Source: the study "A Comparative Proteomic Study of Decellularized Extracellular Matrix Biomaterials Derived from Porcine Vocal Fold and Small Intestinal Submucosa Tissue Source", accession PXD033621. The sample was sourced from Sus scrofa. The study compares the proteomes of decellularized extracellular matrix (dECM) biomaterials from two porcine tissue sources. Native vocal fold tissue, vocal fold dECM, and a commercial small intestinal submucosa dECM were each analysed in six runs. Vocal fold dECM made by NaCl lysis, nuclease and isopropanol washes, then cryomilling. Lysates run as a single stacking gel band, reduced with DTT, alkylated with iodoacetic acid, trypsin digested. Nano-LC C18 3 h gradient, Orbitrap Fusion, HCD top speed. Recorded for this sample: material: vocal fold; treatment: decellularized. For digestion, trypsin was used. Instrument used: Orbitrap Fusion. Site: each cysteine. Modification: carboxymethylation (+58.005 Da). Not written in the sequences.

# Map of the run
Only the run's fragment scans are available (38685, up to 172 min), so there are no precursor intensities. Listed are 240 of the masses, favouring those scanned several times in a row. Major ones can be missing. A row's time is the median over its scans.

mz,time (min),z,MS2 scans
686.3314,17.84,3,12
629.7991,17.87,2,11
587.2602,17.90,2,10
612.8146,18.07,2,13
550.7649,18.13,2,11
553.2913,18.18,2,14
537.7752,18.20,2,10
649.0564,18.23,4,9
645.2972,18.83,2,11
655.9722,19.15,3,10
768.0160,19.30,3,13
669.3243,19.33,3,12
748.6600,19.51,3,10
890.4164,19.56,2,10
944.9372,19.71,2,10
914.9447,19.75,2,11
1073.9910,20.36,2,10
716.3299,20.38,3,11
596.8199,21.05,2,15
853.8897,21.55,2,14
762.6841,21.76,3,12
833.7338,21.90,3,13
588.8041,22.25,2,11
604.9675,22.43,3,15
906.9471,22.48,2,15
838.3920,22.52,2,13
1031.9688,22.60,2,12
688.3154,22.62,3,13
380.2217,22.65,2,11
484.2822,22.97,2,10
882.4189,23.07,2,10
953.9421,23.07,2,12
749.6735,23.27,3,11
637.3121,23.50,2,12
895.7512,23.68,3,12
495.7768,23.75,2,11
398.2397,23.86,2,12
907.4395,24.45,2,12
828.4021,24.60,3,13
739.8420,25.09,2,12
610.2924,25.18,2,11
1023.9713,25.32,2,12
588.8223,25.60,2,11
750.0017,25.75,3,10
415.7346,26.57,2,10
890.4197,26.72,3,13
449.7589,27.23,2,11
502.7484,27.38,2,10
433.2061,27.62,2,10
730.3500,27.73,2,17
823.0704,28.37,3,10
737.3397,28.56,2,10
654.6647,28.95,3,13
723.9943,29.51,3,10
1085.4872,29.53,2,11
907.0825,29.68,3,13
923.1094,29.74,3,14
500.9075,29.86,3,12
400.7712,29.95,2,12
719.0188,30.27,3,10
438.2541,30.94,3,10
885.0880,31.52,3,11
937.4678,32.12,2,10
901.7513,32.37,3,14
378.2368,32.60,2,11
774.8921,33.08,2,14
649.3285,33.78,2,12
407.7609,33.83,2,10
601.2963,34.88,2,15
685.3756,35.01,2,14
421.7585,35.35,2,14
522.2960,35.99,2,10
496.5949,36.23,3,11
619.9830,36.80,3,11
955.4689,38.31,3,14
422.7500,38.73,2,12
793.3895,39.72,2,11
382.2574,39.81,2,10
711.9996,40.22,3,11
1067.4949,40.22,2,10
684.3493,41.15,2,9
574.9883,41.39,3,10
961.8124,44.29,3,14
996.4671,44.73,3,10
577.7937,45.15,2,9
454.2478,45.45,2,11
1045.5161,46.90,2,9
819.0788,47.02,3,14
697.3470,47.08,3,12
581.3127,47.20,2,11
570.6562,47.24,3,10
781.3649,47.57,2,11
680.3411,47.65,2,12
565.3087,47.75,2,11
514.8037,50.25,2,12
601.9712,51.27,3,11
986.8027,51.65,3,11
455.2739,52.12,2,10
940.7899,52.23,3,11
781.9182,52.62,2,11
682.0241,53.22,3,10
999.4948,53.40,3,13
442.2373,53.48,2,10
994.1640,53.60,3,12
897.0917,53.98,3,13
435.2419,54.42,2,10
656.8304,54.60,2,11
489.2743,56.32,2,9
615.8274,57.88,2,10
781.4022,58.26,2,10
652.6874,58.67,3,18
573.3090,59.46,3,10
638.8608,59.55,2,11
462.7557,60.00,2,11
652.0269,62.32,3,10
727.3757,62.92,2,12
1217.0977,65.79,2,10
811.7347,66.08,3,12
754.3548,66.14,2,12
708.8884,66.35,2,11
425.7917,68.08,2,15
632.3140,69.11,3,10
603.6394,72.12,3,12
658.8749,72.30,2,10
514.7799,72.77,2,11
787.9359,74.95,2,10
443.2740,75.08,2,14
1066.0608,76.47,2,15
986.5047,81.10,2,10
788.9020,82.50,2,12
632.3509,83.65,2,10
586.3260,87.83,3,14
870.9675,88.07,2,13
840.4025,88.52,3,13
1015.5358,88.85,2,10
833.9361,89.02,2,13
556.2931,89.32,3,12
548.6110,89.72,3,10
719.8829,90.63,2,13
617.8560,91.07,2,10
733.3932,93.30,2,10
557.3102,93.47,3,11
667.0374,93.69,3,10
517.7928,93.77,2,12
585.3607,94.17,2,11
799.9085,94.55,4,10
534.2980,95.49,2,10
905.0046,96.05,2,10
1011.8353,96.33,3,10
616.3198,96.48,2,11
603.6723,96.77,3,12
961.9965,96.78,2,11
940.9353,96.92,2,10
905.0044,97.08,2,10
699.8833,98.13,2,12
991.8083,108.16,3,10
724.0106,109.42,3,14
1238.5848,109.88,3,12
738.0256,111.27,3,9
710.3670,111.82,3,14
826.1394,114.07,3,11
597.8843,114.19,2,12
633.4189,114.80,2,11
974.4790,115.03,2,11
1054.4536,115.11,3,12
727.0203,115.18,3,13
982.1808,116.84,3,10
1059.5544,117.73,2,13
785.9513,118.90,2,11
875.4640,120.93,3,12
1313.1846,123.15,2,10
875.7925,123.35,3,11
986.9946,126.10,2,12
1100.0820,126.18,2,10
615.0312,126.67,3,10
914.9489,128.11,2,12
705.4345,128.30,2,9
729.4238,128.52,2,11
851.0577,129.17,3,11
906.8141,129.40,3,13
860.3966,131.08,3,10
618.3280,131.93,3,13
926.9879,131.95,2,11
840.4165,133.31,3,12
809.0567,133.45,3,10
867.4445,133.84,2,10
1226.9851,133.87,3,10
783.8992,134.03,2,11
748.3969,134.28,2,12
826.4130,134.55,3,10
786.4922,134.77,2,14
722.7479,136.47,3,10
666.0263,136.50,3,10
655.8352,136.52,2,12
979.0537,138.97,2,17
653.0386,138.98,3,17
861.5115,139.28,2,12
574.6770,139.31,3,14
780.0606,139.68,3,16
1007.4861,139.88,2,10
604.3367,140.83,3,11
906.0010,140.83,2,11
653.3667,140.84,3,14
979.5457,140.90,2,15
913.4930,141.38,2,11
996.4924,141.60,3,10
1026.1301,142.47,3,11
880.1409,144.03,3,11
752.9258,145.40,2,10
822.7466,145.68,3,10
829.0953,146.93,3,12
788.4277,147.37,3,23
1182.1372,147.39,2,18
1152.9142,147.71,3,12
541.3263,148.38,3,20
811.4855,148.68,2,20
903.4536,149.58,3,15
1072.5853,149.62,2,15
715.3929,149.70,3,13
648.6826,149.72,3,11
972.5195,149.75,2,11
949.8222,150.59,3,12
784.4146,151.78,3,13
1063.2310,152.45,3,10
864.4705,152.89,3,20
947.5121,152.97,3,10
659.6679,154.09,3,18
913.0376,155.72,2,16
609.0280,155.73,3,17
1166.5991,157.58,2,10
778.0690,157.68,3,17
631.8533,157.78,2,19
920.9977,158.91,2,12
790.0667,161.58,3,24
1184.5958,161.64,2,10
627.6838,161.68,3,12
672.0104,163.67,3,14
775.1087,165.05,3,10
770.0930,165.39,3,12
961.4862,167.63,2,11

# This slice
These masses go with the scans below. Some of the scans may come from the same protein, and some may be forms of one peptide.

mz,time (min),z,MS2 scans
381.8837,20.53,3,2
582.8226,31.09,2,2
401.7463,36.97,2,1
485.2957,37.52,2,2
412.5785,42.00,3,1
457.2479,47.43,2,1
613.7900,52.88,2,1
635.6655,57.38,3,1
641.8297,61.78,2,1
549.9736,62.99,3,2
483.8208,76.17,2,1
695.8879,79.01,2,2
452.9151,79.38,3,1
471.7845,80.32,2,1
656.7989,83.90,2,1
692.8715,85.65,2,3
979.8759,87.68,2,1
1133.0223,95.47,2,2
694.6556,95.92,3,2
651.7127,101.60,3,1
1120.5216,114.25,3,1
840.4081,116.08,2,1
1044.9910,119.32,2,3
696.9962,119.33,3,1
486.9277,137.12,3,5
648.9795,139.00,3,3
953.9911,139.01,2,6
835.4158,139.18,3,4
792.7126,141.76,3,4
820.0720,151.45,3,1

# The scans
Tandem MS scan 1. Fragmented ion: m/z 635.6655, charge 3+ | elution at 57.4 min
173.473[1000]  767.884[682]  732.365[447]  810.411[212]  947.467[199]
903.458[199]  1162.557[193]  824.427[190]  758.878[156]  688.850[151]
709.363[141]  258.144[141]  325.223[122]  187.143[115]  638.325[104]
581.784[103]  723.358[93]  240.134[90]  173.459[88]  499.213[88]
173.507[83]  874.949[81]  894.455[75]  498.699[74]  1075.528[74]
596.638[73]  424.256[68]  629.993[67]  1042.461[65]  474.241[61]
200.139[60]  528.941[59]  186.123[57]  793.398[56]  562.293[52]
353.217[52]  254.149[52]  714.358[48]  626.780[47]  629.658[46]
What it could be: {"VGTLASTISQHTFQATSR": "99%"}
Matched peaks: 562.293 [y5], 709.363 [y6], 810.411 [y7], 947.467 [y8], 474.241 [y8^2+], 1075.528 [y9], 1162.557 [y10], 581.784 [y10^2+], 638.325 [y11^2+], 688.850 [y12^2+], 732.365 [y13^2+], 767.884 [y14^2+], 824.427 [y15^2+], 874.949 [y16^2+], 903.458 [y17^2+], 258.144 [b3], 723.358 [y13-H2O^2+], 758.878 [y14-H2O^2+], 894.455 [y17-H2O^2+], 240.134 [b3-H2O], 353.217 [b4-H2O], 424.256 [b5-H2O], 629.658 [precursor-H2O^3+], 629.993 [precursor-NH3^3+]

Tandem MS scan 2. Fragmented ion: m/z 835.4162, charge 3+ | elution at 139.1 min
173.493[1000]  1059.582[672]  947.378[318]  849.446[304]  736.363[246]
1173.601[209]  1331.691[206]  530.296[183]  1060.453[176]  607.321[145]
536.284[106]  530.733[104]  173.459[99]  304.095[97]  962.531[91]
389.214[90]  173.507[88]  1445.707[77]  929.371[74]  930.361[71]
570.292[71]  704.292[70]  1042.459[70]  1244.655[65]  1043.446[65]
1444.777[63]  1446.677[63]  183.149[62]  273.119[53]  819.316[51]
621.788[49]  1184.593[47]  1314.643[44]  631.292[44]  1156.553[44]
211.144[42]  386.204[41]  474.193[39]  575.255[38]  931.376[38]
What it could be: no confident match

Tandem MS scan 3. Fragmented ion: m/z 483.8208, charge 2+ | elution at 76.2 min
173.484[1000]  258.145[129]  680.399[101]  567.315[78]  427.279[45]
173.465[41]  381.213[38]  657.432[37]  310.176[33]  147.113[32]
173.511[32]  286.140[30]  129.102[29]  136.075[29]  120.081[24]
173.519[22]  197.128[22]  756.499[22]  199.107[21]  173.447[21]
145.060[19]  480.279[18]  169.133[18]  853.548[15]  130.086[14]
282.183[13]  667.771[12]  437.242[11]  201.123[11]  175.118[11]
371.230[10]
What it could be: {"IPVLLLGNK": "90%"}
Matched peaks: 147.113 [y1], 657.432 [y6], 756.499 [y7], 853.548 [y8], 427.279 [y8^2+], 129.102 [y1-H2O], 130.086 [y1-NH3]

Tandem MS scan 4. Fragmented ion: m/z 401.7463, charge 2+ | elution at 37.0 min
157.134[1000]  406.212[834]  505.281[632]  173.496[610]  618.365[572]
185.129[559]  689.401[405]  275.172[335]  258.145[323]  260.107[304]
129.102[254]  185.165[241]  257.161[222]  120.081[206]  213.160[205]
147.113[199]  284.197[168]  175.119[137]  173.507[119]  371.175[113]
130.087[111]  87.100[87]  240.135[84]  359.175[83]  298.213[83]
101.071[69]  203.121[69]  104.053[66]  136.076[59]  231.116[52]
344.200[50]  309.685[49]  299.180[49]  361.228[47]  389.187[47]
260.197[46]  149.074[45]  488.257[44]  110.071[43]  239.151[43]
What it could be: {"LAIVMQK": "99%"}
Matched peaks: 147.113 [y1], 275.172 [y2], 406.212 [y3], 505.281 [y4], 618.365 [y5], 309.685 [y5^2+], 689.401 [y6], 185.129 [b2], 298.213 [b3], 129.102 [y1-H2O], 130.087 [y1-NH3], 257.161 [y2-H2O], 258.145 [y2-NH3], 389.187 [y3-NH3], 488.257 [y4-NH3], 157.134 [a2], 185.165 [int(IV-CO)], 203.121 [int(VM-CO)], 213.160 [int(IV)], 231.116 [int(VM)], 260.107 [int(MQ)], 284.197 [int(AIV)], 344.200 [int(IVM)], 359.175 [int(VMQ)], 101.071 [Q immonium], 104.053 [M immonium]

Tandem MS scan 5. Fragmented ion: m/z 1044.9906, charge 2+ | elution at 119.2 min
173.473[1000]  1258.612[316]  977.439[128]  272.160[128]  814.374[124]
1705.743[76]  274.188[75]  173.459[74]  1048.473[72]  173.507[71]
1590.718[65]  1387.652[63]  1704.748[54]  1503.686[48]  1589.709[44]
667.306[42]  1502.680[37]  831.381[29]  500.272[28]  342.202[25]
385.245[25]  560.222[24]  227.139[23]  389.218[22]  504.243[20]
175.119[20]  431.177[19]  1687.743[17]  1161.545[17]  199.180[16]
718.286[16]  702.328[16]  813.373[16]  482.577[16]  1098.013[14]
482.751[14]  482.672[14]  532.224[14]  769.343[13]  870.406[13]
What it could be: {"SAILDSDEPLAYFYDDVR": "99%"}
Matched peaks: 175.119 [y1], 274.188 [y2], 389.218 [y3], 504.243 [y4], 667.306 [y5], 814.374 [y6], 977.439 [y7], 1048.473 [y8], 1258.612 [y10], 1387.652 [y11], 1502.680 [y12], 1589.709 [y13], 1704.748 [y14], 272.160 [b3], 385.245 [b4], 500.272 [b5], 702.328 [b7], 831.381 [b8], 342.202 [int(ILD)], 431.177 [int(LDSD)], 1503.686 [y12 13C], 1590.718 [y13 13C], 1705.743 [y14 13C]

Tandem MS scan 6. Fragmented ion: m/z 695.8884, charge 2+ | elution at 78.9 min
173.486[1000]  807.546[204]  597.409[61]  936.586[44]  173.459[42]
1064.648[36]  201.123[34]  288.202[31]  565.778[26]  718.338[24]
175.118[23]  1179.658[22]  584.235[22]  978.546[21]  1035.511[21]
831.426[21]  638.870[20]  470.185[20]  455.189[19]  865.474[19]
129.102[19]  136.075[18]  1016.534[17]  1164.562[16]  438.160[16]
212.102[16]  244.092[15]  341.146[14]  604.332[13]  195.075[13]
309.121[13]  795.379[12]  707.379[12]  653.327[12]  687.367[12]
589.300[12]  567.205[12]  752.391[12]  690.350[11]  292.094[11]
What it could be: {"NPDQEPIPLVLR": "99%"}
Matched peaks: 175.118 [y1], 288.202 [y2], 597.409 [y5], 807.546 [y7], 936.586 [y8], 1064.648 [y9], 1179.658 [y10], 638.870 [y11^2+], 212.102 [b2], 455.189 [b4], 584.235 [b5], 195.075 [b2-NH3], 309.121 [b3-H2O], 438.160 [b4-NH3], 567.205 [b5-NH3], 687.367 [precursor-NH3^2+], 341.146 [int(PDQ)]

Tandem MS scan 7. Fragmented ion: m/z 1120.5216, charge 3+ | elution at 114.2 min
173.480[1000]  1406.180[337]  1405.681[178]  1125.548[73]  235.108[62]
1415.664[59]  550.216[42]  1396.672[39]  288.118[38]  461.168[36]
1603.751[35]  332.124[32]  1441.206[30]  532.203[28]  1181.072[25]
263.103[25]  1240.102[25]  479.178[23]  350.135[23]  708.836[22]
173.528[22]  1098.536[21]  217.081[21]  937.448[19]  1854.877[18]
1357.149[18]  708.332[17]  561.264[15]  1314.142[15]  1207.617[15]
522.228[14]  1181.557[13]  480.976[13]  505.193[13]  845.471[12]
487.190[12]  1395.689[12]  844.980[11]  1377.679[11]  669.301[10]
What it could be: {"DFSEAPSFTQPLADHISTPGYSTQLFCSVR": "90%"}
Matched peaks: 522.228 [y4], 669.301 [y5], 1098.536 [y9], 1415.664 [y12], 708.332 [y12^2+], 1603.751 [y14], 1125.548 [y20^2+], 1240.102 [y22^2+], 1357.149 [y24^2+], 1405.681 [y25^2+], 1441.206 [y26^2+], 263.103 [b2], 350.135 [b3], 479.178 [b4], 550.216 [b5], 1181.072 [y21-NH3^2+], 1396.672 [y25-H2O^2+], 332.124 [b3-H2O], 461.168 [b4-H2O], 532.203 [b5-H2O], 235.108 [a2], 288.118 [int(SEA)], 561.264 [int(PSFTQ)], 708.836 [y12^2+ 13C], 1406.180 [y25^2+ 13C]

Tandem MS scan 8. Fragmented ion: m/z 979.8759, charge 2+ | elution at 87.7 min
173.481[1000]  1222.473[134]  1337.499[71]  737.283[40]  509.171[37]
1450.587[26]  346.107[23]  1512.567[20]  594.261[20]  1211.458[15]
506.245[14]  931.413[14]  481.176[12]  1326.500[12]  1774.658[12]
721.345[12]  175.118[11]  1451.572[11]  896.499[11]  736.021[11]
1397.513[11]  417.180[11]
What it could be: {"SPCYIDPDCDLDVACR": "90%"}
Matched peaks: 175.118 [y1], 506.245 [y4], 1222.473 [y10], 1337.499 [y11], 1450.587 [y12], 1774.658 [y14], 346.107 [b3], 509.171 [b4], 737.283 [b6], 481.176 [a4]

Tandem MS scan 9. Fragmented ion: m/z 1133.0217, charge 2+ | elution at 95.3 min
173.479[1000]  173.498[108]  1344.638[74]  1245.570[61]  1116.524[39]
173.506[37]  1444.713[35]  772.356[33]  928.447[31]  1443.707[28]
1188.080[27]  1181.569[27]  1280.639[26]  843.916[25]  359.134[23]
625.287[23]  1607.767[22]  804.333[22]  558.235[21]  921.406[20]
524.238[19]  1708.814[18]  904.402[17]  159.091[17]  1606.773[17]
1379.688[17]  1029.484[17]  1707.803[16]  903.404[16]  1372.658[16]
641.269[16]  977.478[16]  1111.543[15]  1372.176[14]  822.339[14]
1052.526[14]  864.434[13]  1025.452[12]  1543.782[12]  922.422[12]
What it could be: {"WGDAGATYVVESTGVFTTM(ox)EK": "99%"}
Matched peaks: 524.238 [y4], 625.287 [y5], 772.356 [y6], 928.447 [y8], 1029.484 [y9], 1116.524 [y10], 1245.570 [y11], 1344.638 [y12], 1443.707 [y13], 1606.773 [y14], 1707.803 [y15], 359.134 [b3], 558.235 [b6], 822.339 [b8], 921.406 [b9], 1052.526 [y10-CH4SO], 1181.569 [y11-CH4SO], 1280.639 [y12-CH4SO], 641.269 [b7-H2O], 804.333 [b8-H2O], 903.404 [b9-H2O], 159.091 [W immonium], 904.402 [b9-H2O 13C], 1444.713 [y13 13C], 1607.767 [y14 13C], 1708.814 [y15 13C]

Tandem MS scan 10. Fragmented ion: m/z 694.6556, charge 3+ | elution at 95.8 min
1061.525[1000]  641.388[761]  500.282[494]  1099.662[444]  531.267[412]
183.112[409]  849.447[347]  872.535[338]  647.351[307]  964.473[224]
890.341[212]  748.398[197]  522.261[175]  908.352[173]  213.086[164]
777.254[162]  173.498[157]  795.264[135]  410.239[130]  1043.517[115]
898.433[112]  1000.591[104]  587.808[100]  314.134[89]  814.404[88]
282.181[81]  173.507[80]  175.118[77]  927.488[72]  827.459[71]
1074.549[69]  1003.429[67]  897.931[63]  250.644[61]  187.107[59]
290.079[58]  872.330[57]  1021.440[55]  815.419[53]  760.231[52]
What it could be: {"GTCQCSVILPDTTFPVER": "99%"}
Matched peaks: 175.118 [y1], 500.282 [y4], 250.644 [y4^2+], 647.351 [y5], 748.398 [y6], 849.447 [y7], 964.473 [y8], 1061.525 [y9], 531.267 [y9^2+], 587.808 [y10^2+], 795.264 [b7], 908.352 [b8], 1021.440 [b9], 1043.517 [y9-H2O], 522.261 [y9-H2O^2+], 777.254 [b7-H2O], 890.341 [b8-H2O], 1003.429 [b9-H2O], 187.107 [int(SV)], 213.086 [int(PD)], 290.079 [int(CQ)], 314.134 [int(PDT)]

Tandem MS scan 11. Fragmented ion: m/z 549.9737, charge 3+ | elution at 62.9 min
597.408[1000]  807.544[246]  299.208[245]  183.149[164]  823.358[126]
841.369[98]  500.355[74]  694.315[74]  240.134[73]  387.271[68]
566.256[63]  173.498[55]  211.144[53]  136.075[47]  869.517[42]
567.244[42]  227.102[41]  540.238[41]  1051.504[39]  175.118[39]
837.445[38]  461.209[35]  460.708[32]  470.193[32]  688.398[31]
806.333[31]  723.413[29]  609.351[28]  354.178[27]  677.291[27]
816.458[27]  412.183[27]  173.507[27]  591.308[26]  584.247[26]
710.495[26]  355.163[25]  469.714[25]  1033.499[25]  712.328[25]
Against scan 6, the neutral mass is about 257.14 Da heavier. Shared peaks include scan 6's y1, y5 and y7. Shifted by that mass: scan 6's b4 to 712.328 (b6 here), b5 to 841.369 (b7 here).
What it could be: {"EKNPDQEPIPLVLR": "99%"}
Matched peaks: 175.118 [y1], 387.271 [y3], 500.355 [y4], 597.408 [y5], 299.208 [y5^2+], 710.495 [y6], 807.544 [y7], 712.328 [b6], 841.369 [b7], 469.714 [b8^2+], 1051.504 [b9], 240.134 [b2-H2O], 354.178 [b3-H2O], 355.163 [b3-NH3], 566.256 [b5-H2O], 567.244 [b5-NH3], 694.315 [b6-H2O], 823.358 [b7-H2O], 412.183 [b7-H2O^2+], 460.708 [b8-H2O^2+], 1033.499 [b9-H2O], 183.149 [int(PI-CO)], 211.144 [int(PI)], 227.102 [int(EP)], 461.209 [b8-H2O^2+ 13C]

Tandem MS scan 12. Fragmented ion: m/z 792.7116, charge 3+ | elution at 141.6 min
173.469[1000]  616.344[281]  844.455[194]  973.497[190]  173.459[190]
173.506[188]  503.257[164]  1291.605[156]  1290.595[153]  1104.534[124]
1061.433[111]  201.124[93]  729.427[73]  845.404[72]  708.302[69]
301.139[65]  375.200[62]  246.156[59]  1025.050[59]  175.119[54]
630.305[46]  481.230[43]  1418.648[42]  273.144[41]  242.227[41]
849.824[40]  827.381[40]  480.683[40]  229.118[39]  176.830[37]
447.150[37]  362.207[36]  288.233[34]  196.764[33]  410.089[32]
What it could be: unknown

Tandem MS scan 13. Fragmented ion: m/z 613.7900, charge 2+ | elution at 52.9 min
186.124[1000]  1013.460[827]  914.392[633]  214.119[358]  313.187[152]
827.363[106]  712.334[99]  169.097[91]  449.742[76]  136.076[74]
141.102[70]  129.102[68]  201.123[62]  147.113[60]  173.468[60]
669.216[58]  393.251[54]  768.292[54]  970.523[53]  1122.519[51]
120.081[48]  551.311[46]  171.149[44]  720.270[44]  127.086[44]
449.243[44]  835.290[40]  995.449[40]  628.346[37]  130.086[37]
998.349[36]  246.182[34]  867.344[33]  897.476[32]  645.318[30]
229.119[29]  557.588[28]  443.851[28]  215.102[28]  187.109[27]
What it could be: {"NVVSDCSAFVK": "99%"}
Matched peaks: 147.113 [y1], 246.182 [y2], 393.251 [y3], 712.334 [y6], 827.363 [y7], 914.392 [y8], 1013.460 [y9], 214.119 [b2], 313.187 [b3], 129.102 [y1-H2O], 130.086 [y1-NH3], 995.449 [y9-H2O], 186.124 [a2], 169.097 [int(VS-H2O)], 187.109 [int(VS)], 120.081 [F immonium]

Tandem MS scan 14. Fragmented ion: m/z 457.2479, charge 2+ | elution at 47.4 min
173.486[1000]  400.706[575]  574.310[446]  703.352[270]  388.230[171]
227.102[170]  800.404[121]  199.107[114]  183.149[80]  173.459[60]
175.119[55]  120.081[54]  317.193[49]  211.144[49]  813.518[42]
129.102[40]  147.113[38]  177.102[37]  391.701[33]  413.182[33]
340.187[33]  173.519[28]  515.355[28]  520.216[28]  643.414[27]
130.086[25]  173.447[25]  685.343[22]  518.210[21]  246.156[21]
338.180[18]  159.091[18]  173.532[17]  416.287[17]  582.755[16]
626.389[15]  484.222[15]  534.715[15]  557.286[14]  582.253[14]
What it could be: {"LPEWAAAR": "99%"}
Matched peaks: 175.119 [y1], 246.156 [y2], 317.193 [y3], 388.230 [y4], 574.310 [y5], 703.352 [y6], 800.404 [y7], 400.706 [y7^2+], 211.144 [b2], 340.187 [b3], 557.286 [y5-NH3], 685.343 [y6-H2O], 391.701 [y7-H2O^2+], 183.149 [a2], 199.107 [int(PE-CO)], 227.102 [int(PE)], 413.182 [int(PEW)], 484.222 [int(PEWA)], 159.091 [W immonium]

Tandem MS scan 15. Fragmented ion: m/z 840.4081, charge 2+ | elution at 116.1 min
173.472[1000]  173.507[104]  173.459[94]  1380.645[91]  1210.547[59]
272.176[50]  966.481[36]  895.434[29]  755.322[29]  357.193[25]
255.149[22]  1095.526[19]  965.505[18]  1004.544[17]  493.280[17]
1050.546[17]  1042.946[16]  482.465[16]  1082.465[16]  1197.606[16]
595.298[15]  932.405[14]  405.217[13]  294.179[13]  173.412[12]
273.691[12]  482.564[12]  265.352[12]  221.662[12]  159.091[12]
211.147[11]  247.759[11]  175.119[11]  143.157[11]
What it could be: {"WLGLDEACQLAQFK": "99%"}
Matched peaks: 294.179 [y2], 493.280 [y4], 895.434 [y7], 966.481 [y8], 1095.526 [y9], 1210.547 [y10], 1380.645 [y12], 357.193 [b3], 405.217 [y3-NH3], 272.176 [a2], 159.091 [W immonium]

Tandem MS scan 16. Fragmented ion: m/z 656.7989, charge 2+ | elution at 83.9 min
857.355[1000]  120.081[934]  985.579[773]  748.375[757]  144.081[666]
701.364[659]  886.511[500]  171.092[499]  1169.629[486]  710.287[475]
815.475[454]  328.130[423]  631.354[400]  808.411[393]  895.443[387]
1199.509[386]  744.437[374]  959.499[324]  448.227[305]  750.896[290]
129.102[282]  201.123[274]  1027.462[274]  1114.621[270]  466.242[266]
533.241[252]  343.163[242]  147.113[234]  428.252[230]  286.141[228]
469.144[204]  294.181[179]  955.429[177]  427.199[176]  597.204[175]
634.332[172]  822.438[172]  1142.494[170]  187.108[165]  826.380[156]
What it could be: {"LGDGLFLQCCK": "99%"}
Matched peaks: 147.113 [y1], 469.144 [y3], 597.204 [y4], 710.287 [y5], 857.355 [y6], 1027.462 [y8], 1142.494 [y9], 1199.509 [y10], 286.141 [b3], 343.163 [b4], 129.102 [y1-H2O], 120.081 [F immonium]
Apparently also in the isolation window: LHGGTPANFLDVGGGATVHQVTEAFK (4+), giving 294.181 [y2], 466.242 [b5], 634.332 [b7], 748.375 [b8], 822.438 [y7], 895.443 [b9], 959.499 [y8]

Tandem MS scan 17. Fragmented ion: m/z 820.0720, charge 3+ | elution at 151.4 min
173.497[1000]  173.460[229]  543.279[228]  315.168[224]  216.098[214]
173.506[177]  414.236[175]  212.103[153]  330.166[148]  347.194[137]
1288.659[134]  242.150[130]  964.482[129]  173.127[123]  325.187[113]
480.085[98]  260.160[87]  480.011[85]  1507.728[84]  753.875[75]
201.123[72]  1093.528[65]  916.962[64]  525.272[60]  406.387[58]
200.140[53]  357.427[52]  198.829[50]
What it could be: {"SLNVEPDDTGLTCSLAPNIISQL": "90%"}
Matched peaks: 260.160 [y2], 347.194 [y3], 201.123 [b2], 315.168 [b3], 414.236 [b4], 543.279 [b5], 242.150 [y2-H2O], 330.166 [y3-NH3], 525.272 [b5-H2O], 173.127 [a2], 325.187 [int(PNI)]

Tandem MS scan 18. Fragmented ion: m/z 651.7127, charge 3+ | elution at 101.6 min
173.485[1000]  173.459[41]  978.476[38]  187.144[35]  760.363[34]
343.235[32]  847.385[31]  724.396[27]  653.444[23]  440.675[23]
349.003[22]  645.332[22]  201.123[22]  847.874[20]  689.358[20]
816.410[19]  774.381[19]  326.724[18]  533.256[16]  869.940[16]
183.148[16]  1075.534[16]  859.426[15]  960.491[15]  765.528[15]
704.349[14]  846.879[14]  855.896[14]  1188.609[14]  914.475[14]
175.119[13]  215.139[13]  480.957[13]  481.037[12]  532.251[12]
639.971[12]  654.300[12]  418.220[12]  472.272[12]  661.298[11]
What it could be: {"VM(ox)REEIFGPILPIVPVK": "90%"}
Matched peaks: 343.235 [y3], 326.724 [y6^2+], 765.528 [y7], 532.251 [b4], 661.298 [b5], 774.381 [b6], 978.476 [b8], 1075.534 [b9], 1188.609 [b10], 914.475 [b8-CH4SO]

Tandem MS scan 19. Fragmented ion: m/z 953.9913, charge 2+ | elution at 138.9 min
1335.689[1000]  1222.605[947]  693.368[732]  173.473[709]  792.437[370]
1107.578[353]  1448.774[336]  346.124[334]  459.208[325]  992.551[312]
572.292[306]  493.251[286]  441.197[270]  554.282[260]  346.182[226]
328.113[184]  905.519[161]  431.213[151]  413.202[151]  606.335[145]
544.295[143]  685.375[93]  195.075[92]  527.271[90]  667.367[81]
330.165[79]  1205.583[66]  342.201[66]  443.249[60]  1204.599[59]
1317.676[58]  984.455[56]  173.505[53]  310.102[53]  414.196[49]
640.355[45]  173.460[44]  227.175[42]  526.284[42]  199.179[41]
What it could be: {"ETDLLLDDSLVSLFGNR": "99%"}
Matched peaks: 346.182 [y3], 493.251 [y4], 606.335 [y5], 693.368 [y6], 792.437 [y7], 905.519 [y8], 992.551 [y9], 1107.578 [y10], 1222.605 [y11], 1335.689 [y12], 1448.774 [y13], 346.124 [b3], 459.208 [b4], 572.292 [b5], 685.375 [b6], 1204.599 [y11-H2O], 1205.583 [y11-NH3], 1317.676 [y12-H2O], 328.113 [b3-H2O], 441.197 [b4-H2O], 554.282 [b5-H2O], 667.367 [b6-H2O], 984.455 [b9-H2O], 431.213 [a4], 544.295 [a5], 199.179 [int(LL-CO)], 227.175 [int(LL)], 330.165 [int(TDL)], 342.201 [int(DLL)], 443.249 [int(TDLL)]

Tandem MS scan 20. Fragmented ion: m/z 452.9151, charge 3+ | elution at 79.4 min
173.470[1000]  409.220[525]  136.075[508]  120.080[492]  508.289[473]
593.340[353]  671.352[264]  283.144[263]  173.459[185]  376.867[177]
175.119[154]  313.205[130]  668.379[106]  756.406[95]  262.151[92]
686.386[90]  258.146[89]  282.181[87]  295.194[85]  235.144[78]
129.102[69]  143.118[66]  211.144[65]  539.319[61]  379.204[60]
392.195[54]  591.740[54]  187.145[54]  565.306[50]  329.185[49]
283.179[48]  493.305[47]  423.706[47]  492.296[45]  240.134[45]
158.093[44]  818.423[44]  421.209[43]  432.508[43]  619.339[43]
What it could be: {"EKPLAFYVFSR": "99%"}
Matched peaks: 175.119 [y1], 262.151 [y2], 409.220 [y3], 508.289 [y4], 671.352 [y5], 818.423 [y6], 258.146 [b2], 539.319 [b5], 686.386 [b6], 158.093 [y1-NH3], 392.195 [y3-NH3], 240.134 [b2-H2O], 668.379 [b6-H2O], 211.144 [int(PL)], 282.181 [int(PLA)], 120.080 [F immonium], 136.075 [Y immonium]

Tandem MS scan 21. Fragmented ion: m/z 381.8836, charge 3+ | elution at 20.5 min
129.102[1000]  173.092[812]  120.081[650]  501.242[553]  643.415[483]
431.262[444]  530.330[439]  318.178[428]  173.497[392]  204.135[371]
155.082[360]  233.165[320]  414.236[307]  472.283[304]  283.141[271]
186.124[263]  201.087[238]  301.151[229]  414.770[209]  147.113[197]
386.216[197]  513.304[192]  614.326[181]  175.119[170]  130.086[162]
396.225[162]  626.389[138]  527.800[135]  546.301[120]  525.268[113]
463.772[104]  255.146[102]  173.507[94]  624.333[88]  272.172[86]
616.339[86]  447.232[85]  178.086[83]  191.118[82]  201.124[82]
What it could be: {"AEN(deam)GKLVINGK": "99%"}
Matched peaks: 147.113 [y1], 204.135 [y2], 318.178 [y3], 431.262 [y4], 530.330 [y5], 643.415 [y6], 414.770 [y8^2+], 472.283 [y9^2+], 201.087 [b2], 129.102 [y1-H2O], 130.086 [y1-NH3], 186.124 [y2-H2O], 301.151 [y3-NH3], 414.236 [y4-NH3], 513.304 [y5-NH3], 626.389 [y6-NH3], 463.772 [y9-NH3^2+], 527.800 [y10-H2O^2+], 173.092 [a2]

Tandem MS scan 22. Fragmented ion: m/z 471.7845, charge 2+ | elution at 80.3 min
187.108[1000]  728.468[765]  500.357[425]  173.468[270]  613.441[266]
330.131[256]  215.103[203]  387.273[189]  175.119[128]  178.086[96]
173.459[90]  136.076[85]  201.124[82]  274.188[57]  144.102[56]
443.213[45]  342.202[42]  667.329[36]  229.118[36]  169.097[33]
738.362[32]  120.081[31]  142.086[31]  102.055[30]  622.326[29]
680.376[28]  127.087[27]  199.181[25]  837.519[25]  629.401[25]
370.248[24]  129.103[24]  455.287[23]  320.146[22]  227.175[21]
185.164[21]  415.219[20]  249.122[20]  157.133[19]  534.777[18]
What it could be: {"DVDILIVR": "99%"}
Matched peaks: 175.119 [y1], 274.188 [y2], 387.273 [y3], 500.357 [y4], 613.441 [y5], 728.468 [y6], 215.103 [b2], 330.131 [b3], 443.213 [b4], 370.248 [y3-NH3], 187.108 [a2], 415.219 [a4], 199.181 [int(IL-CO)], 201.124 [int(DI-CO)], 227.175 [int(IL)], 229.118 [int(DI)], 342.202 [int(DIL)], 455.287 [int(DILI)]

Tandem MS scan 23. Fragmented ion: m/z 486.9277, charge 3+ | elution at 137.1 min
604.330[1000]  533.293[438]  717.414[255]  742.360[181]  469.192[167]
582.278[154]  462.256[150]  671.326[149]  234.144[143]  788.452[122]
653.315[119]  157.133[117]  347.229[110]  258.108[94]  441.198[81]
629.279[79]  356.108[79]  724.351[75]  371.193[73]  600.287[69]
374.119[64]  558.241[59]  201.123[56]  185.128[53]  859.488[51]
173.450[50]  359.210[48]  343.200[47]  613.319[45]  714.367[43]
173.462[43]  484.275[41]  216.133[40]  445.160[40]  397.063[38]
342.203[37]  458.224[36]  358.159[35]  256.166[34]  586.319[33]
What it could be: {"EEDLLAAIAADLSK": "99%"}
Matched peaks: 234.144 [y2], 347.229 [y3], 462.256 [y4], 533.293 [y5], 604.330 [y6], 717.414 [y7], 359.210 [y7^2+], 788.452 [y8], 859.488 [y9], 374.119 [b3], 600.287 [b5], 671.326 [b6], 742.360 [b7], 216.133 [y2-H2O], 586.319 [y6-H2O], 356.108 [b3-H2O], 469.192 [b4-H2O], 582.278 [b5-H2O], 653.315 [b6-H2O], 724.351 [b7-H2O], 714.367 [a7], 157.133 [int(LA-CO)], 185.128 [int(LA)], 201.123 [int(LS)], 256.166 [int(LAA)], 258.108 [int(AAD)], 342.203 [int(DLL)], 358.159 [int(EDL)], 371.193 [int(IAAD)]

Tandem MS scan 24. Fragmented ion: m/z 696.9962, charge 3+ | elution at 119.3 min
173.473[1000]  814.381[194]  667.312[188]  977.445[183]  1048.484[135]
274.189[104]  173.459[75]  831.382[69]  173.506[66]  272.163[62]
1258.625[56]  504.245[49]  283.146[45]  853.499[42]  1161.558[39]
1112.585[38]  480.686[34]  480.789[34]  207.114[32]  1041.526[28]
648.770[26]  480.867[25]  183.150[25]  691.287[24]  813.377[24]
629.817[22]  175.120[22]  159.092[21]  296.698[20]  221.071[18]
Same neutral mass as scan 5, at another charge and at about the same time. Recurring here: that scan's y1, y2, y4, y5, y6, y7, y8 and y10.
What it could be: {"SAILDSDEPLAYFYDDVR": "99%"}
Matched peaks: 175.120 [y1], 274.189 [y2], 504.245 [y4], 667.312 [y5], 814.381 [y6], 977.445 [y7], 1048.484 [y8], 1161.558 [y9], 1258.625 [y10], 629.817 [y10^2+], 272.163 [b3], 831.382 [b8], 1041.526 [b10], 813.377 [b8-H2O]

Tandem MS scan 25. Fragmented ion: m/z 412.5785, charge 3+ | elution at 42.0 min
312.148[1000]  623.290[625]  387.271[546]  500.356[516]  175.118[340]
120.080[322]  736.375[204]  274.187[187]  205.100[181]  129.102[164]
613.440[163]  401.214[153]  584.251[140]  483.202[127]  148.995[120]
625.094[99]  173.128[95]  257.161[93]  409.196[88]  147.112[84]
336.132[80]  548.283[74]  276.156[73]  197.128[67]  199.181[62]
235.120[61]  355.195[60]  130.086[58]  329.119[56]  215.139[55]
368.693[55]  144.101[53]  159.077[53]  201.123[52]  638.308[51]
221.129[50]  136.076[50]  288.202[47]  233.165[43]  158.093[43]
Compared with scan 22, the neutral mass is about 293.16 Da heavier. The peaks in common include scan 22's y1, y2, y3, y4 and y5. Moved by the same mass: that scan's b3 to 623.290 (b5 here), b4 to 736.375 (b6 here).
What it could be: {"HRDVDILIVR": "99%"}
Matched peaks: 175.118 [y1], 274.187 [y2], 387.271 [y3], 500.356 [y4], 613.440 [y5], 409.196 [b3], 205.100 [b3^2+], 623.290 [b5], 312.148 [b5^2+], 736.375 [b6], 368.693 [b6^2+], 158.093 [y1-NH3], 257.161 [y2-NH3], 276.156 [b2-H2O]

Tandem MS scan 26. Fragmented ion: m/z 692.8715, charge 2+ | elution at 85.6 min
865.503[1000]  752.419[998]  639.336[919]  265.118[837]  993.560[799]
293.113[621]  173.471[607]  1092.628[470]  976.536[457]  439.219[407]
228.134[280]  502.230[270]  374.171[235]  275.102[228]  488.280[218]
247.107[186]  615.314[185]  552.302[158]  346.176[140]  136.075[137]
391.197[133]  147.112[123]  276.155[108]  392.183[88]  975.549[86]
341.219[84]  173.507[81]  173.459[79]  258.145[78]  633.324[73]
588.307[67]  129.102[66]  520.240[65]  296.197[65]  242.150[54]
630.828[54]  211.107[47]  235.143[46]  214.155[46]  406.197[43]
What it could be: {"EYVQLISIYEK": "99%"}
Matched peaks: 147.112 [y1], 276.155 [y2], 439.219 [y3], 552.302 [y4], 639.336 [y5], 752.419 [y6], 865.503 [y7], 993.560 [y8], 1092.628 [y9], 293.113 [b2], 392.183 [b3], 520.240 [b4], 633.324 [b5], 129.102 [y1-H2O], 258.145 [y2-H2O], 975.549 [y8-H2O], 976.536 [y8-NH3], 488.280 [y8-H2O^2+], 275.102 [b2-H2O], 374.171 [b3-H2O], 502.230 [b4-H2O], 615.314 [b5-H2O], 265.118 [a2], 214.155 [int(QL-CO)], 228.134 [int(VQ)], 242.150 [int(QL)], 341.219 [int(VQL)], 391.197 [int(YVQ)], 406.197 [int(IYE)], 136.075 [Y immonium]

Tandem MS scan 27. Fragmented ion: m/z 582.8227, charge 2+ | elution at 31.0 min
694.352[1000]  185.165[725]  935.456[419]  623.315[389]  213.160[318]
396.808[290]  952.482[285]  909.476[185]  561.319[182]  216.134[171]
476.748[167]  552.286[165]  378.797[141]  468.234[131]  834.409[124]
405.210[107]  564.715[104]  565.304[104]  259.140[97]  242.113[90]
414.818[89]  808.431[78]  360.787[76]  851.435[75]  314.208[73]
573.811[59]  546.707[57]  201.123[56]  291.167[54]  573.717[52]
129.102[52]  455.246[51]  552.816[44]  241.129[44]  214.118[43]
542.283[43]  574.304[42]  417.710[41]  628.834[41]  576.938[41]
What it could be: {"LVTR(cit)AAFNSGK": "90%"}
Matched peaks: 291.167 [y3], 405.210 [y4], 623.315 [y6], 694.352 [y7], 851.435 [y8], 952.482 [y9], 476.748 [y9^2+], 213.160 [b2], 314.208 [b3], 129.102 [y1-H2O], 834.409 [y8-NH3], 417.710 [y8-NH3^2+], 935.456 [y9-NH3], 468.234 [y9-NH3^2+], 185.165 [a2], 573.811 [precursor-H2O^2+], 574.304 [precursor-NH3^2+], 201.123 [int(VT)], 241.129 [int(TR(cit)-H2O)], 259.140 [int(TR(cit))]

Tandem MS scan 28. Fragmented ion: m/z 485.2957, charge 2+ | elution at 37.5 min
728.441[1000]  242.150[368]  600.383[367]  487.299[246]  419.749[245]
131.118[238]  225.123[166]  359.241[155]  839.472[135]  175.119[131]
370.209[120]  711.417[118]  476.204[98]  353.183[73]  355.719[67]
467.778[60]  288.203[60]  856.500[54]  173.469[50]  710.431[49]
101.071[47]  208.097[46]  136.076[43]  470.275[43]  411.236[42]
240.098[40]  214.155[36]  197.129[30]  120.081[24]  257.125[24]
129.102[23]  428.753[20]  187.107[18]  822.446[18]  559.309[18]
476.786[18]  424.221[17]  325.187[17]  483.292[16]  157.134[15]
What it could be: {"LQQLQALR": "99%"}
Matched peaks: 175.119 [y1], 288.203 [y2], 359.241 [y3], 487.299 [y4], 600.383 [y5], 728.441 [y6], 856.500 [y7], 428.753 [y7^2+], 242.150 [b2], 370.209 [b3], 483.292 [b4], 470.275 [y4-NH3], 711.417 [y6-NH3], 839.472 [y7-NH3], 225.123 [b2-NH3], 353.183 [b3-NH3], 214.155 [a2], 476.786 [precursor-NH3^2+], 257.125 [int(QQ)], 101.071 [Q immonium]

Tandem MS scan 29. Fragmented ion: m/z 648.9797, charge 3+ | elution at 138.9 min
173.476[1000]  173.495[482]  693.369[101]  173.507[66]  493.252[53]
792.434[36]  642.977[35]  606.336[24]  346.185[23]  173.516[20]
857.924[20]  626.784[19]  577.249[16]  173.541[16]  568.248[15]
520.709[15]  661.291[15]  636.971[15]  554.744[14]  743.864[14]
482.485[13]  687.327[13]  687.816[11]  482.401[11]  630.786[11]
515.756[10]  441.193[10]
Against scan 19, this peptide measures about 37.95 Da heavier. The peaks in common include scan 19's y3, y4, y5, y6 and y7.
What it could be: {"ETDLLLDDSLVSLFGNR + a calcium ion in place of two protons (+37.947 Da) (site open)": "90%"}
Matched peaks: 346.185 [y3], 493.252 [y4], 606.336 [y5], 693.369 [y6], 792.434 [y7], 630.786 [y11^2+], 687.327 [y12^2+], 743.864 [y13^2+], 857.924 [y15^2+], 441.193 [b4-H2O], 642.977 [precursor-H2O^3+]

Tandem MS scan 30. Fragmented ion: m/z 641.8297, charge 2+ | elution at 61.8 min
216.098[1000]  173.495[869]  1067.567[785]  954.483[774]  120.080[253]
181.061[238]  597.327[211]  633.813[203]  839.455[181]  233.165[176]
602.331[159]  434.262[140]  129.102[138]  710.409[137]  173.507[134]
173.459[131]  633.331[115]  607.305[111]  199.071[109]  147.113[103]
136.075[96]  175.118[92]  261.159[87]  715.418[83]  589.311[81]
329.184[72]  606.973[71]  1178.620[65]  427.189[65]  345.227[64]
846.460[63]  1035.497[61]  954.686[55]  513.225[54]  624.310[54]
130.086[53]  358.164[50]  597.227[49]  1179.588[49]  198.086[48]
What it could be: {"SQIDELYSTVK": "99%"}
Matched peaks: 147.113 [y1], 434.262 [y4], 597.327 [y5], 710.409 [y6], 839.455 [y7], 954.483 [y8], 1067.567 [y9], 216.098 [b2], 329.184 [b3], 129.102 [y1-H2O], 130.086 [y1-NH3], 589.311 [y10-H2O^2+], 198.086 [b2-H2O], 199.071 [b2-NH3], 427.189 [b4-NH3], 358.164 [int(IDE)], 136.075 [Y immonium]

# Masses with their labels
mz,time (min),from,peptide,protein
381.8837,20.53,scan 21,AEN(deam)GKLVINGK,GAPDH
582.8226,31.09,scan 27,LVTR(cit)AAFNSGK,GAPDH
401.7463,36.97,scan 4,LAIVMQK,Olfactomedin 4 (A0A8D1XEM5)
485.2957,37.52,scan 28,LQQLQALR,Aldehyde dehydrogenase family 3 member A2 (A0A8D1AWL6)
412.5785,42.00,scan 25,HRDVDILIVR,Isocitric dehydrogenase subunit gamma (A0A8D0V275)
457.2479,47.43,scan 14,LPEWAAAR,Aldehyde dehydrogenase family 3 member A2 (A0A8D1AWL6)
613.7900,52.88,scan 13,NVVSDCSAFVK,ACSL1
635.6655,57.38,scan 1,VGTLASTISQHTFQATSR,Perilipin 1 (A0A8D1AJ44)
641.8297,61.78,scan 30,SQIDELYSTVK,ACSL1
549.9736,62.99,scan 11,EKNPDQEPIPLVLR,ARHGAP1
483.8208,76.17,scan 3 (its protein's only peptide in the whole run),IPVLLLGNK,EF-hand domain-containing protein (A0A8D1BWD1) (rests on one peptide)
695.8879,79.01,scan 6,NPDQEPIPLVLR,ARHGAP1
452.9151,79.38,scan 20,EKPLAFYVFSR,Aldehyde dehydrogenase family 3 member A2 (A0A8D1AWL6)
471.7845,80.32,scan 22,DVDILIVR,Isocitric dehydrogenase subunit gamma (A0A8D0V275)
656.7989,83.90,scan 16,LGDGLFLQCCK,Isocitric dehydrogenase subunit gamma (A0A8D0V275)
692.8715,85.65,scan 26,EYVQLISIYEK,Olfactomedin 4 (A0A8D1XEM5)
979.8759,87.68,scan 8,SPCYIDPDCDLDVACR,Aldehyde dehydrogenase family 3 member A2 (A0A8D1AWL6)
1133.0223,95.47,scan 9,WGDAGATYVVESTGVFTTM(ox)EK,GAPDH
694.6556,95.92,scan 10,GTCQCSVILPDTTFPVER,Olfactomedin 4 (A0A8D1XEM5)
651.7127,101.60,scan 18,VM(ox)REEIFGPILPIVPVK,Aldehyde dehydrogenase family 3 member A2 (A0A8D1AWL6)
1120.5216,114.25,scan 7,DFSEAPSFTQPLADHISTPGYSTQLFCSVR,Myosin-binding protein H (A0A8D1W4V3)
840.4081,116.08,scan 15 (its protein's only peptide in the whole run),WLGLDEACQLAQFK,NUDT2 (rests on one peptide)
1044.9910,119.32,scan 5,SAILDSDEPLAYFYDDVR,ACSL1
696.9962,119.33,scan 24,SAILDSDEPLAYFYDDVR,ACSL1
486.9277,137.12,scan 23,EEDLLAAIAADLSK,Aldehyde dehydrogenase family 3 member A2 (A0A8D1AWL6)
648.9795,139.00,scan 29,"ETDLLLDDSLVSLFGNR, carrying a calcium ion in place of two protons (+37.947 Da) at an undetermined site",PRDX5
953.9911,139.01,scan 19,ETDLLLDDSLVSLFGNR,PRDX5
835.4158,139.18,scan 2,not assigned,-
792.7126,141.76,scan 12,not assigned,-
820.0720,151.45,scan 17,SLNVEPDDTGLTCSLAPNIISQL,a variant or close relative of PRDX5

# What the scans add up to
- Scans 4, 10 and 26: 3 peptides of Olfactomedin 4 (A0A8D1XEM5). These scans cover residues 62-79, 103-113 and 447-453 of its 488 residues.
- Scans 5, 13, 24 and 30: 3 peptides of Long-chain-fatty-acid--CoA ligase (ACSL1, A0A8D1VZ50). These scans cover residues 74-91, 365-375 and 760-770 of its 771 residues.
- Scans 6 and 11: 2 peptides of Rho GTPase activating protein 1 (ARHGAP1, A0A287AZG0). These scans cover residues 262-275 of its 450 residues.
- Scans 8, 14, 18, 20, 23 and 28: 6 peptides of Aldehyde dehydrogenase family 3 member A2 (A0A8D1AWL6). These scans cover residues 101-108, 115-128, 152-159, 289-304, 404-420 and 433-443 of its 578 residues.
- Scans 9, 21 and 27: 3 peptides of Glyceraldehyde-3-phosphate dehydrogenase (GAPDH, P00355). These scans cover residues 15-25, 60-70 and 85-105 of its 333 residues.
- Scans 16, 22 and 25: 3 peptides of Isocitric dehydrogenase subunit gamma (A0A8D0V275). These scans cover residues 202-211 and 271-281 of its 466 residues.
- Scans 17, 19 and 29: 2 peptides of Peroxiredoxin-5 (PRDX5, A0A8D0VPF4) or of its close relatives.